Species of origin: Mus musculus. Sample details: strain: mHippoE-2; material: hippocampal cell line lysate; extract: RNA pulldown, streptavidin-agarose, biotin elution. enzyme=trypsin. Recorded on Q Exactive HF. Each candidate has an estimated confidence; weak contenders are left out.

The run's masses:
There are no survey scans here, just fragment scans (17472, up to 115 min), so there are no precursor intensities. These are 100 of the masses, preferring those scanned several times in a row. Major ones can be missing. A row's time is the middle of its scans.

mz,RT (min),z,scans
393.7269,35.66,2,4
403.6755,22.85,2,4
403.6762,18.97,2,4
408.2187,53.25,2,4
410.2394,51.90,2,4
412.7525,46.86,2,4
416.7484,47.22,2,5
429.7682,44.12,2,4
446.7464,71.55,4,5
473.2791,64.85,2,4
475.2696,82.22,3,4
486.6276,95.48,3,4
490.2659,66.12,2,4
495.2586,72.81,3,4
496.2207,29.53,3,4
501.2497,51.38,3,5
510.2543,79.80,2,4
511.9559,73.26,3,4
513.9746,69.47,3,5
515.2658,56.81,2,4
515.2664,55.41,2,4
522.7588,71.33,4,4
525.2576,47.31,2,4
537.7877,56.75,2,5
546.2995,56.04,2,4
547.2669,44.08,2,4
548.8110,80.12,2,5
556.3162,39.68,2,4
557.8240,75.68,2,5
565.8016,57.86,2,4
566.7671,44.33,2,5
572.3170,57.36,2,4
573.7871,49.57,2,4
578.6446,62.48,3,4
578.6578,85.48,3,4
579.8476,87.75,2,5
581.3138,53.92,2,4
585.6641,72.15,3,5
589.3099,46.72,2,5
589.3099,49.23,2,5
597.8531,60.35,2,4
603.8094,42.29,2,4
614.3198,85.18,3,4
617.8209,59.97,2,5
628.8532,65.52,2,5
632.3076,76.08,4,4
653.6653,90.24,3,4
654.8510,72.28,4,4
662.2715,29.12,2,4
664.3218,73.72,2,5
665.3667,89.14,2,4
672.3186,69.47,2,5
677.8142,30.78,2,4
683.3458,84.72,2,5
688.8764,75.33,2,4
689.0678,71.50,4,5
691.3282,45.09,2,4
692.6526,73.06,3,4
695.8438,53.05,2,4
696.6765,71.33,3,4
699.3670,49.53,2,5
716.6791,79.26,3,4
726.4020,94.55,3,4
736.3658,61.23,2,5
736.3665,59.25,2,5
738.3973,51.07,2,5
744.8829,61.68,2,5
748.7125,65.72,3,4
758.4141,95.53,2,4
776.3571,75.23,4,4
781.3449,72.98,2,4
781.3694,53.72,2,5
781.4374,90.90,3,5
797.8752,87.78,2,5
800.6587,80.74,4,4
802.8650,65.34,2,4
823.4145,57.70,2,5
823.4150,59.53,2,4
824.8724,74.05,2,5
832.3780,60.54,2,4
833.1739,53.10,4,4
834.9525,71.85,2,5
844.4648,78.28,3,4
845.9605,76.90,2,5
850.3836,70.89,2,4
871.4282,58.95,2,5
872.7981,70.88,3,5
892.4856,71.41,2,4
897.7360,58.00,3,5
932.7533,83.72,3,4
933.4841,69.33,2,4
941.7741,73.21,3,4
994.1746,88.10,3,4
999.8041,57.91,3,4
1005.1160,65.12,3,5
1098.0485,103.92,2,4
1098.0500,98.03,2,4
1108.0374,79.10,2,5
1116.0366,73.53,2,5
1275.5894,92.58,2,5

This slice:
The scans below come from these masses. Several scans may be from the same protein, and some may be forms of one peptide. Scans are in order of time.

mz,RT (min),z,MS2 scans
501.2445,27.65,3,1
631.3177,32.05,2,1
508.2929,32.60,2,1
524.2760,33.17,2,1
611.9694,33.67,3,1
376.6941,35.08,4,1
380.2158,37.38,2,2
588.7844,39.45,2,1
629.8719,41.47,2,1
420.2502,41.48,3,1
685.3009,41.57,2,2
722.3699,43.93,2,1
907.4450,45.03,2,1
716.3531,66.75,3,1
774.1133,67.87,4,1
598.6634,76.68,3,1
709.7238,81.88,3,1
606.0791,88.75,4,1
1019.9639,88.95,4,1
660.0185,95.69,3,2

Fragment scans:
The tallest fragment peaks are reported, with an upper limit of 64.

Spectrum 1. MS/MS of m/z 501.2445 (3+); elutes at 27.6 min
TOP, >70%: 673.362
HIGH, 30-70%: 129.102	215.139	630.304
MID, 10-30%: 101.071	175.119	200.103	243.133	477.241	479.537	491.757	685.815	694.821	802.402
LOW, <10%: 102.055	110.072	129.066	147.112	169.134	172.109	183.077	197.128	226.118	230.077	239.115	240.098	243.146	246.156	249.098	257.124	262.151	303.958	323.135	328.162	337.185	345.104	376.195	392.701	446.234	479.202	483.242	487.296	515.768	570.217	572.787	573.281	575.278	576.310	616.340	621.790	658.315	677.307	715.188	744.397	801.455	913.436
Peaks accounted for: none
Candidate sequences: unassigned

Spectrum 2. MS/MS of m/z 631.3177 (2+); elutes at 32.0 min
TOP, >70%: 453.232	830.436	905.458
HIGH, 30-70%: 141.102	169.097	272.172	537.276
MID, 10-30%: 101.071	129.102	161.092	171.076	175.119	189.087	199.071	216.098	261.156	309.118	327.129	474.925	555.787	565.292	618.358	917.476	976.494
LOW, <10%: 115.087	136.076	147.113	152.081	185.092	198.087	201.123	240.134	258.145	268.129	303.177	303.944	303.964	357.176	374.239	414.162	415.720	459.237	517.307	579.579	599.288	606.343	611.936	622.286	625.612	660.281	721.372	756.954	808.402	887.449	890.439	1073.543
Peaks accounted for: y1 +K at 147.11, y6 at 606.34, y7 +D at 721.37, y8 +S at 808.40, y9 +P at 905.46, y9++ at 453.23, y10 +A at 976.49, y11 +P at 1073.54, y11++ at 537.28, b2 +TS at 189.09, b4 +PA at 357.18, y1-H2O at 129.10, y9-H2O at 887.45, b2-H2O at 171.08, b3-H2O at 268.13, a2 at 161.09, a3 at 258.15
Candidate sequences: {"TSPAPSDSATTVK": "99%"}
Source protein: Cytospin-B (Specc1, Q5SXY1)

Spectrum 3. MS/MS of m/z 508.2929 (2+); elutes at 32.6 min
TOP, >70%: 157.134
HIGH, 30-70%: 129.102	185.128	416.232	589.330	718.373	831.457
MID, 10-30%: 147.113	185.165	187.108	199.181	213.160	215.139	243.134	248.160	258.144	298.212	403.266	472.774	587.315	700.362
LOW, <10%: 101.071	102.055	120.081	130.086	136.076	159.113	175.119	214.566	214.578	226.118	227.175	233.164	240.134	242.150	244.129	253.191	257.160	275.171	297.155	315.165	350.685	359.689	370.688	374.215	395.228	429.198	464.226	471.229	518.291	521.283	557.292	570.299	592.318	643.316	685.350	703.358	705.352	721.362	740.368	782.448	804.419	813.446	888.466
Peaks accounted for: y1 +K at 147.11, y2 +Q at 275.17, y3 +K at 403.27, y4 +D at 518.29, y5 +A at 589.33, y6 +E at 718.37, y6++ at 359.69, y7 +L at 831.46, y7++ at 416.23, y8++ +L at 472.77, b2 +AL at 185.13, b3 +L at 298.21, y1-H2O at 129.10, y1-NH3 at 130.09, y2-H2O at 257.16, y2-NH3 at 258.14, y6-H2O at 700.36, y6-H2O++ at 350.69, y7-H2O at 813.45, a2 at 157.13, int LL-CO at 199.18, int LE-CO at 215.14, int LL at 227.18, int LE at 243.13, int DK at 244.13, int ADK at 315.17, int LEAD at 429.20, Imm-Q at 101.07, Imm-E at 102.06
Candidate sequences: {"ALLEADKQK": "99%"}
Source protein: Cytospin-B (Specc1, Q5SXY1)

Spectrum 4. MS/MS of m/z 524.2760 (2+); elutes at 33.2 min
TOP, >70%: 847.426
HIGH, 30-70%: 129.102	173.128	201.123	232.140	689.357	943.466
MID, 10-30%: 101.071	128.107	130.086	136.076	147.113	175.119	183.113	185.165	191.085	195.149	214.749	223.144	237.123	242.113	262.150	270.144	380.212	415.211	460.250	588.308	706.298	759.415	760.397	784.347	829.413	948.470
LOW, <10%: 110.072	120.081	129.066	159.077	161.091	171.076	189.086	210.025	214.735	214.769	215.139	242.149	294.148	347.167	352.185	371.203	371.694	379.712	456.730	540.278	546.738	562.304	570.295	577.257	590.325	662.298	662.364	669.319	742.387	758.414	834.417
Peaks accounted for: none
Candidate sequences: no peptide assigned

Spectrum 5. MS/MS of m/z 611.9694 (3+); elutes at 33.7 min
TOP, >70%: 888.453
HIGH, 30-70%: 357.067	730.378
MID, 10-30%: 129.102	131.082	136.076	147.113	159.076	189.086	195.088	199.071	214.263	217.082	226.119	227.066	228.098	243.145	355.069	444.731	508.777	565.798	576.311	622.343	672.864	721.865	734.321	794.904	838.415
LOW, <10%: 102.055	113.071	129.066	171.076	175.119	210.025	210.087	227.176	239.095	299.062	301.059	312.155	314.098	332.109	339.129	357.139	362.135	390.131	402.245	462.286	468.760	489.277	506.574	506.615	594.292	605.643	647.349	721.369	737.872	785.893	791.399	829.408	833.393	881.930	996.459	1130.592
Peaks accounted for: y1 +R at 175.12, y4 +GVA at 402.25, y5 +S at 489.28, y6 +S at 576.31, y7 +A at 647.35, y9 +GS at 791.40, y10 +P at 888.45, y10++ at 444.73, y11++ +K at 508.78, y12 +N at 1130.59, y12++ at 565.80, y13++ +L at 622.34, y14++ +T at 672.86, y15++ +D at 730.38, y16++ +E at 794.90, y17++ +S at 838.42, y18++ +S at 881.93, b2 +AS at 159.08, y15-H2O++ at 721.37, y15-NH3++ at 721.87, y16-H2O++ at 785.89, y17-H2O++ at 829.41, b3-H2O at 228.10, b4-H2O at 357.14, a2 at 131.08, int SE-CO at 189.09, int SE-H2O at 199.07, int SE at 217.08, int NK at 243.15, int SED-H2O at 314.10, int SED at 332.11, Imm-E at 102.06
Candidate sequences: {"ASSEDTLNKPGSASSGVAR": "99%"}
Source protein: Cytospin-B (Specc1, Q5SXY1)

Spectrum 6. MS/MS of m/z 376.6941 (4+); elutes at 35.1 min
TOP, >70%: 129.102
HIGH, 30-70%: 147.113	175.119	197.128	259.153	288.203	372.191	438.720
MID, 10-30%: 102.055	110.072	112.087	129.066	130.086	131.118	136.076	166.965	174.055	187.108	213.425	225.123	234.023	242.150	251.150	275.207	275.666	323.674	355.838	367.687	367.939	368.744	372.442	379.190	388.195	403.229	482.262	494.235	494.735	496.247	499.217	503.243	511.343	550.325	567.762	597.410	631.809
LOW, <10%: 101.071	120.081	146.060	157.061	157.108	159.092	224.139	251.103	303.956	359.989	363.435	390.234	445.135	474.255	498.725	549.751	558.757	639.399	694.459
Peaks accounted for: y1 +R at 175.12, y3++ +WR at 259.15, y4++ +E at 323.67, y5++ +E at 388.20, y6++ +T at 438.72, y7++ +E at 503.24, y8++ +E at 567.76, y9++ +K at 631.81, b2 +QI at 242.15, b8++ at 494.24, y1-H2O at 157.11, y5-H2O++ at 379.19, y8-H2O++ at 558.76, b2-H2O at 224.14, b2-NH3 at 225.12, b4-NH3 at 482.26, a1 at 101.07, parent-H2O++++ at 372.19, Imm-E at 102.06, Imm-R-NH3 at 112.09, Imm-W at 159.09, parent-H2O++++ iso1 at 372.44, b8++ iso1 at 494.74
Candidate sequences: {"QIKEETEEWRR": "99%"}
Source protein: Cytospin-B (Specc1, Q5SXY1)

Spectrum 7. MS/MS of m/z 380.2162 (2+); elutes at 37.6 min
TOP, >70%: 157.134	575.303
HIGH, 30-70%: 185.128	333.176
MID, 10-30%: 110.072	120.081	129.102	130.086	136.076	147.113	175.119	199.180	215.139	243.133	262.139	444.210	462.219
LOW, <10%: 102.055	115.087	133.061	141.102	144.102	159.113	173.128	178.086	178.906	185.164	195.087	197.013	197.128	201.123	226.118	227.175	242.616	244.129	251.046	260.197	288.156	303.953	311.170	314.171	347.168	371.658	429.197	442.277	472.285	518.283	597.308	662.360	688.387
Compared with scan 3, this peptide measures about 256.15 Da lighter. Recurring here: scan 3's b2 and y1. Moved by the same mass, divided by the ion's charge: scan 3's y4 to 262.14 (y2 here), y5 to 333.18 (y3 here), y6 to 462.22 (y4 here), y7 to 575.30 (y5 here), y7++ to 288.16 (y5++ here).
Peaks accounted for: y1 +K at 147.11, y2 +D at 262.14, y3 +A at 333.18, y4 +E at 462.22, y5 +L at 575.30, y5++ at 288.16, y6 +L at 688.39, b2 +AL at 185.13, y1-H2O at 129.10, y1-NH3 at 130.09, y2-H2O at 244.13, y4-H2O at 444.21, a2 at 157.13, int LL-CO at 199.18, int LE-CO at 215.14, int LL at 227.18, int LE at 243.13, int LEA at 314.17, int LEAD at 429.20, Imm-E at 102.06
Candidate sequences: {"ALLEADK": "99%"}
Source protein: Cytospin-B (Specc1, Q5SXY1)

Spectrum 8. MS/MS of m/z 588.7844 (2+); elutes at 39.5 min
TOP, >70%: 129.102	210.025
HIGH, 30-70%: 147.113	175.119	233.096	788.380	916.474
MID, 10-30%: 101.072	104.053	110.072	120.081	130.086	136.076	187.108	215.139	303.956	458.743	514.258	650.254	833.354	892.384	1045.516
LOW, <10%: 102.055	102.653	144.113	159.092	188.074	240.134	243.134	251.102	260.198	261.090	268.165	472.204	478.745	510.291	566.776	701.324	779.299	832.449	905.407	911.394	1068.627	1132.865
Peaks accounted for: y1 +K at 147.11, y2 +L at 260.20, y4 +SY at 510.29, y6 +DY at 788.38, y7 +K at 916.47, y7++ at 458.74, y8 +E at 1045.52, b2 +ME at 261.09, y1-H2O at 129.10, y1-NH3 at 130.09, y8-H2O++ at 514.26, b5-NH3 at 650.25, a2 at 233.10, Imm-E at 102.06, Imm-M at 104.05, Imm-Y at 136.08
Candidate sequences: {"MEKDYSYLK": "99%"}
Source protein: Cytospin-B (Specc1, Q5SXY1)

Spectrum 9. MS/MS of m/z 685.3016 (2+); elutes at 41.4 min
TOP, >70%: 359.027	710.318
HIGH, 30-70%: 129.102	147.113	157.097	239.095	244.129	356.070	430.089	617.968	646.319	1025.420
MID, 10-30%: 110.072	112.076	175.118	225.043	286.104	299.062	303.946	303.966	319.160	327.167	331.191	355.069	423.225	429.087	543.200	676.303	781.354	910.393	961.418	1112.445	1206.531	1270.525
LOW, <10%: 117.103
Peaks accounted for: y1 +K at 147.11, y3 +GD at 319.16, y6 +PM[+15.9949]F at 710.32, y7 +A at 781.35, y8 +E at 910.39, y9 +D at 1025.42, y10 +S at 1112.45, y12 +GT at 1270.53, b2 +VG at 157.10, y2-H2O at 244.13, y6-CH4SO at 646.32, y9-CH4SO at 961.42, y12-CH4SO at 1206.53, b4-H2O at 327.17, a2 at 129.10
Candidate sequences: {"VGTSDEAPM[+15.9949]FGDK": "99%"}
Source protein: Peptidyl-prolyl cis-trans isomerase FKBP5 (Fkbp5, Q64378)

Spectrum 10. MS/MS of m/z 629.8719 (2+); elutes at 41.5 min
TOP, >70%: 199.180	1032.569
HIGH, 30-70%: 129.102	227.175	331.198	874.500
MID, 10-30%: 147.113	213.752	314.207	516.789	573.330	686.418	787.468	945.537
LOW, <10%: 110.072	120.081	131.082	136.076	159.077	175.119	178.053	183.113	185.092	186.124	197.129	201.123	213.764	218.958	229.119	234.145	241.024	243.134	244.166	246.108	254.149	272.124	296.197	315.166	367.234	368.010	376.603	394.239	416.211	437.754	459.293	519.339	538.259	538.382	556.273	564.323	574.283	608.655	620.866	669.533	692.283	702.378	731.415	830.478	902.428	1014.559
Peaks accounted for: y1 +K at 147.11, y2 +S at 234.15, y3 +P at 331.20, y4 +K at 459.29, y7 +GGL at 686.42, y8 +T at 787.47, y8++ at 394.24, y9 +S at 874.50, y9++ at 437.75, y10 +A at 945.54, y11 +S at 1032.57, y11++ at 516.79, b2 +LL at 227.18, b3 +S at 314.21, b6 +AST at 573.33, y1-H2O at 129.10, y11-H2O at 1014.56, y12-H2O++ at 564.32, b3-H2O at 296.20, b4-H2O at 367.23, a2 at 199.18, parent-H2O++ at 620.87, int SA-CO at 131.08, int SA at 159.08, int LS-H2O at 183.11, int PS at 185.09, int LS at 201.12, int SAS at 246.11
Candidate sequences: {"LLSASTGGLKPSK": "99%"}
Source protein: Cytospin-B (Specc1, Q5SXY1)

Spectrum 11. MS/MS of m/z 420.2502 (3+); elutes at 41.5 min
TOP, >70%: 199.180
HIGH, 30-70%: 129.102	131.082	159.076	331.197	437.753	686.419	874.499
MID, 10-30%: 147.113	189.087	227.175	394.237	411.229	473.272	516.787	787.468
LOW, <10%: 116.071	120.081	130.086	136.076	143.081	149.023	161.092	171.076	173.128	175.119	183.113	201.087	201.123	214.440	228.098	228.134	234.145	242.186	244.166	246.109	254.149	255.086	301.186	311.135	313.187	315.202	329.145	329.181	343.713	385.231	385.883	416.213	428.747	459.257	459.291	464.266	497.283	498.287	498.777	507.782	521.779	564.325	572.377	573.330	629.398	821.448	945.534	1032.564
Same neutral mass as scan 10, at another charge and at about the same time. Shared peaks include that scan's y7, y8, y8++, y9, y9++, y10, y11 and y11++.
Peaks accounted for: y1 +K at 147.11, y2 +S at 234.15, y3 +P at 331.20, y4 +K at 459.29, y5 +L at 572.38, y6 +G at 629.40, y6++ at 315.20, y7 +G at 686.42, y7++ at 343.71, y8 +T at 787.47, y8++ at 394.24, y9 +S at 874.50, y9++ at 437.75, y10 +A at 945.53, y10++ at 473.27, y11 +S at 1032.56, y11++ at 516.79, b2 +LL at 227.18, y1-H2O at 129.10, y1-NH3 at 130.09, y3-H2O at 313.19, y8-H2O++ at 385.23, y9-H2O++ at 428.75, y10-H2O++ at 464.27, y11-H2O++ at 507.78, y12-H2O++ at 564.33, a2 at 199.18, int SA-CO at 131.08, int SA at 159.08, int ST-CO at 161.09, int ST-H2O at 171.08, int LS-CO at 173.13, int LS-H2O at 183.11, int ST at 189.09, int LS at 201.12, int SAS-H2O at 228.10, int GGL at 228.13, int LK at 242.19, int SAS at 246.11, int TGGL at 329.18
Candidate sequences: {"LLSASTGGLKPSK": "99%"}
Source protein: Cytospin-B (Specc1, Q5SXY1)

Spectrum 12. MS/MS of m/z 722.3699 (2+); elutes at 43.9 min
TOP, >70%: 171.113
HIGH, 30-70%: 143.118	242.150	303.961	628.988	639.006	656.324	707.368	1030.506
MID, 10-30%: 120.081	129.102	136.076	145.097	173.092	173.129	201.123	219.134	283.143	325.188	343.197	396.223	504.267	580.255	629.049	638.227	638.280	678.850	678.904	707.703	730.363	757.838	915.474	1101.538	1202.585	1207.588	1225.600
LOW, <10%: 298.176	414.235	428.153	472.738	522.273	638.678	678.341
Peaks accounted for: y2 +IS at 219.13, y5 +PTS at 504.27, y7 +PE at 730.36, y9 +GK at 915.47, y10 +N[+0.9840] at 1030.51, y11 +A at 1101.54, y12 +T at 1202.59, b2 +GL at 171.11, b3 +A at 242.15, b4 +T at 343.20, b5 +A at 414.24, b13 at 1225.60, y2-H2O at 201.12, b4-H2O at 325.19, b5-H2O at 396.22, b13-H2O at 1207.59, a2 at 143.12, int AT-CO at 145.10, int AT at 173.09
Candidate sequences: {"GLATAN[+0.9840]GKPEPTSIS": "99%"}
Source protein: KAT8 regulatory NSL complex subunit 2 (Kansl2, Q8BQR4)

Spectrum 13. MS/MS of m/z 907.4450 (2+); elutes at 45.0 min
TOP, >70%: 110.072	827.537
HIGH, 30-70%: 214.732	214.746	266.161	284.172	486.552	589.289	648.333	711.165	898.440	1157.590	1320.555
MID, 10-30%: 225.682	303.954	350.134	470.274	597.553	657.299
Peaks accounted for: y2 +HK at 284.17, y4 +SV at 470.27, y12 at 1157.59, b3 +SFD at 350.13, b6 +LGH at 657.30, y2-H2O at 266.16, parent-H2O++ at 898.44, Imm-H at 110.07
Candidate sequences: {"SFDLGHSGGTGQSISVHK": "60%"}
Source protein: Cytospin-B (Specc1, Q5SXY1), if the peptide is right

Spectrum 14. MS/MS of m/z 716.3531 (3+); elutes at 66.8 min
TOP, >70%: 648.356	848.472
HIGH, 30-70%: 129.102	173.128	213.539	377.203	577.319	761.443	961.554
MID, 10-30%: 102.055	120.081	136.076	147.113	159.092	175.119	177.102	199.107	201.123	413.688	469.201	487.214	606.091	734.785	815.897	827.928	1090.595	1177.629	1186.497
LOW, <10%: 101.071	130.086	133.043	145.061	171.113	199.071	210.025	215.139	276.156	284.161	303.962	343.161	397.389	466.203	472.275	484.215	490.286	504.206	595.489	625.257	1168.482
Peaks accounted for: y1 +K at 147.11, y2 +E at 276.16, y3 +T at 377.20, y4 +L at 490.29, y5 +S at 577.32, y6 +A at 648.36, y7 +L at 761.44, y8 +S at 848.47, y9 +L at 961.55, y10 +E at 1090.60, y11 +S at 1177.63, b2 +GS at 145.06, b4 +PT at 343.16, b6 +GS at 487.21, b13 at 1186.50, y1-H2O at 129.10, y1-NH3 at 130.09, y4-H2O at 472.28, b6-H2O at 469.20, b13-H2O at 1168.48, int PT-CO at 171.11, int LS-CO at 173.13, int PT at 199.11, int LS at 201.12, int LT at 215.14, int PNNAS at 484.22, Imm-E at 102.06
Candidate sequences: {"GSPTGSSPNNASELSLASLTEK": "99%"}
Source protein: Cytospin-B (Specc1, Q5SXY1)

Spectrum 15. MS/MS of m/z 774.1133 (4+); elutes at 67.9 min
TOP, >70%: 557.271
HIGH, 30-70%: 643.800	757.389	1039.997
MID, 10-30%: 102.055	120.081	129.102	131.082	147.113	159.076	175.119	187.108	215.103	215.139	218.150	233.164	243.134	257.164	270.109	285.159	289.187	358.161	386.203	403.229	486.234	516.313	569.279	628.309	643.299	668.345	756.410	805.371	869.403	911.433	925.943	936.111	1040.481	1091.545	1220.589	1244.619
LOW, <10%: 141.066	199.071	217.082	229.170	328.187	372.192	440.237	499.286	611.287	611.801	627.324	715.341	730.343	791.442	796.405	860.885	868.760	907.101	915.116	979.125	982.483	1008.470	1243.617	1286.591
Peaks accounted for: y1 +R at 175.12, y3 +QH at 440.24, y4 +E at 569.28, y5 +V at 668.35, y6 +Q at 796.41, y7 +D at 911.43, y8 +E at 1040.48, y11++ +FEL at 715.34, y21+++ at 868.76, y22+++ +D at 907.10, y23+++ +S at 936.11, y24+++ +E at 979.13, b2 +AS at 159.08, b2-H2O at 141.07, b3-H2O at 270.11, a2 at 131.08, int LED at 358.16, Imm-E at 102.06, Imm-F at 120.08
Candidate sequences: {"ASESDAEIKDM[+15.9949]KETIFELEDQVEQHR": "90%"}
Source protein: Cytospin-B (Specc1, Q5SXY1)

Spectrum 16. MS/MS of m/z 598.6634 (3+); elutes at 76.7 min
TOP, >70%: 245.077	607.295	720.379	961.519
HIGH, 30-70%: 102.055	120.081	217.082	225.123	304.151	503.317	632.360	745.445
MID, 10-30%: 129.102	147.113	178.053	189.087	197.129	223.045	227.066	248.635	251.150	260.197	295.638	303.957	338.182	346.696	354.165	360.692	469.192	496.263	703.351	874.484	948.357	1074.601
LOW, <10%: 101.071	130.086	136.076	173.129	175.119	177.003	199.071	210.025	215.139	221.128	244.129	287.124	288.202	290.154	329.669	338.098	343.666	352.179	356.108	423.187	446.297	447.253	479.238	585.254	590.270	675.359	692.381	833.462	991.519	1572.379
Peaks accounted for: y1 +K at 147.11, y2 +I at 260.20, y4 +SV at 446.30, y5 +G at 503.32, y6 +E at 632.36, y7 +L at 745.45, y8 +E at 874.48, y9 +S at 961.52, y10 +I at 1074.60, b2 +LH at 251.15, b4 +NN at 479.24, b5 +Q at 607.30, b5++ at 304.15, b6 +L at 720.38, b6++ at 360.69, b7 +I at 833.46, y1-H2O at 129.10, y1-NH3 at 130.09, y4-NH3++ at 215.14, b5-NH3 at 590.27, b5-NH3++ at 295.64, b6-NH3 at 703.35, b6-NH3++ at 352.18, a6 at 692.38, int SE-CO at 189.09, int SE-H2O at 199.07, int SE at 217.08, int GSV at 244.13, Imm-Q at 101.07, Imm-E at 102.06
Candidate sequences: {"LHNNQLISELEGSVIK": "99%"}
Source protein: Cytospin-B (Specc1, Q5SXY1)

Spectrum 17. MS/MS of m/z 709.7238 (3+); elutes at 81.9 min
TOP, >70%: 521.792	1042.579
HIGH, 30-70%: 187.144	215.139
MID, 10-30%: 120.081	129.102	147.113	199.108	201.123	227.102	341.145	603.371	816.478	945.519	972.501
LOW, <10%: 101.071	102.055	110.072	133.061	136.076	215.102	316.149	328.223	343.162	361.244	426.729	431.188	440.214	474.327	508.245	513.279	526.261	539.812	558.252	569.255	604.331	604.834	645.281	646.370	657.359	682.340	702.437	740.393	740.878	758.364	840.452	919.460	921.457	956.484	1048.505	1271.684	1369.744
Peaks accounted for: y1 +K at 147.11, y3 +TL at 361.24, y4 +I at 474.33, y5 +E at 603.37, y6 +V at 702.44, y7 +N at 816.48, y8 +E at 945.52, y9 +P at 1042.58, y9++ at 521.79, y12 +VDI at 1369.74, b2 +TI at 215.14, b3 +L at 328.22, b6 +SNQ at 657.36, b9 +TVD at 972.50, y1-H2O at 129.10, y9-NH3++ at 513.28, b7-H2O at 740.39, b8-NH3 at 840.45, a2 at 187.14, int PE-CO at 199.11, int LS at 201.12, int VD at 215.10, int PE at 227.10, int TVD at 316.15, int PEN at 341.15, int ENV at 343.16, int SNQT at 431.19, int PENV at 440.21, int PENVE at 569.26, int PENVEI at 682.34, Imm-Q at 101.07, Imm-E at 102.06
Candidate sequences: {"TILSNQTVDIPENVEITLK": "99%"}
Source protein: Large ribosomal subunit protein uL6 (Rpl9, P51410)

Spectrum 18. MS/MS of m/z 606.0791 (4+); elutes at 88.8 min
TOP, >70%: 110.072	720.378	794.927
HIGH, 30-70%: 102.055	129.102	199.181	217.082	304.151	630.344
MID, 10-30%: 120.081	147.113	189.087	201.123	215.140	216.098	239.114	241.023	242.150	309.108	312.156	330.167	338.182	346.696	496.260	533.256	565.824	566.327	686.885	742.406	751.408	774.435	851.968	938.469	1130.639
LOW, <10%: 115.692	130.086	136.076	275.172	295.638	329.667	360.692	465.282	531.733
Compared with scan 16, this peptide measures about 627.32 Da heavier. The peaks in common include scan 16's b5++, b6, b6++ and y1. Moved by the same mass: scan 16's y5 to 1130.64 (y10 here).
Peaks accounted for: y1 +K at 147.11, y2 +Q at 275.17, y4 +EE at 533.26, y6 +KL at 774.44, y10 at 1130.64, y10++ at 565.82, y11++ +E at 630.34, y12++ +L at 686.89, y13++ +E at 751.41, y14++ +S at 794.93, b5++ at 304.15, b6 +L at 720.38, b6++ at 360.69, y1-H2O at 129.10, y1-NH3 at 130.09, y13-H2O++ at 742.41, b5-NH3++ at 295.64, int SE-CO at 189.09, int IS at 201.12, int SE at 217.08, int QL at 242.15, int ISE-H2O at 312.16, int ISE at 330.17, Imm-E at 102.06, Imm-H at 110.07, y10++ iso1 at 566.33
Candidate sequences: {"LHNNQLISELEGSVIKLEEQK": "99%"}
Source protein: Cytospin-B (Specc1, Q5SXY1)

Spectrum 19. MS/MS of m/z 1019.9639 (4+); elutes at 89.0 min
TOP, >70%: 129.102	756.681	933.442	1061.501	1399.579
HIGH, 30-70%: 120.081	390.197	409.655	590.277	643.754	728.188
Peaks accounted for: y3 +NEK at 390.20, y5 +AE at 590.28, y8 +ELT at 933.44, y9 +Q at 1061.50, b11++ at 643.75, b12 +L at 1399.58, y1-H2O at 129.10
Candidate sequences: {"MEENQHSTAEELQATLQELSDQQQM[+15.9949]VQELTAENEK via the M+1 peak": "55%"}
Source protein: Cytospin-B (Specc1, Q5SXY1), if the peptide is right

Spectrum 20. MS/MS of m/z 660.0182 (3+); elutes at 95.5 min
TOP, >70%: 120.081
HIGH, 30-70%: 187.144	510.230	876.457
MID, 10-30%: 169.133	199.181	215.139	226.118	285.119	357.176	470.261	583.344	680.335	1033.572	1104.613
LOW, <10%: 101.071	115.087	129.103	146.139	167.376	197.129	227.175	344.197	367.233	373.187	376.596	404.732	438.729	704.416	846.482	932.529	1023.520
Peaks accounted for: y2 +HE at 285.12, y4 +PQ at 510.23, y6 +GL at 680.34, y8 +PV at 876.46, y8++ at 438.73, y9 +F at 1023.52, b2 +II at 227.18, b4 +NE at 470.26, b5 +L at 583.34, a2 at 199.18, int PV-CO at 169.13, int PV at 197.13, int PQ at 226.12, int FPV at 344.20, int INE at 357.18, int PVGL at 367.23, int PQF at 373.19, Imm-Q at 101.07, Imm-F at 120.08
Candidate sequences: {"IINELPQFFPVGLPQHE": "99%"}
Source protein: Replication protein A 14 kDa subunit (Rpa3, Q9CQ71)

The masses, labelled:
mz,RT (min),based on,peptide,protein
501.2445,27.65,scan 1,no label,-
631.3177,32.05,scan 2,TSPAPSDSATTVK,Specc1
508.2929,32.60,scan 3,ALLEADKQK,Specc1
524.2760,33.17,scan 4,no label,-
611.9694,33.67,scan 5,ASSEDTLNKPGSASSGVAR,Specc1
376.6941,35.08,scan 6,QIKEETEEWRR,Specc1
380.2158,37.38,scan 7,ALLEADK,Specc1
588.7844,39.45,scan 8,MEKDYSYLK,Specc1
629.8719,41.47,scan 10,LLSASTGGLKPSK,Specc1
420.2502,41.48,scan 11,LLSASTGGLKPSK,Specc1
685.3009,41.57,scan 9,VGTSDEAPM[+15.9949]FGDK,Fkbp5
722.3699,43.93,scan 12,GLATAN[+0.9840]GKPEPTSIS,Kansl2
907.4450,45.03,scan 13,SFDLGHSGGTGQSISVHK (uncertain),"Specc1, if the peptide is right"
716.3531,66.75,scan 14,GSPTGSSPNNASELSLASLTEK,Specc1
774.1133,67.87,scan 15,ASESDAEIKDM[+15.9949]KETIFELEDQVEQHR,Specc1
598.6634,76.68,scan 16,LHNNQLISELEGSVIK,Specc1
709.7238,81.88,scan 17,TILSNQTVDIPENVEITLK,Rpl9
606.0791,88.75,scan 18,LHNNQLISELEGSVIKLEEQK,Specc1
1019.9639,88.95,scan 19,MEENQHSTAEELQATLQELSDQQQM[+15.9949]VQELTAENEK via the M+1 peak (uncertain),"Specc1, if the peptide is right"
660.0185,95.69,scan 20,IINELPQFFPVGLPQHE,Rpa3

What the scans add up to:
- Scans 2, 3, 5, 6, 7, 8, 10, 11, 14, 15, 16 and 18: 11 peptides of Cytospin-B (Specc1, Q5SXY1). These scans cover residues 53-71, 354-375, 555-563, 622-630, 651-676, 680-700, 713-723, 809-821 and 931-943 of its 1067 residues. Scans 13 and 19 may belong here too.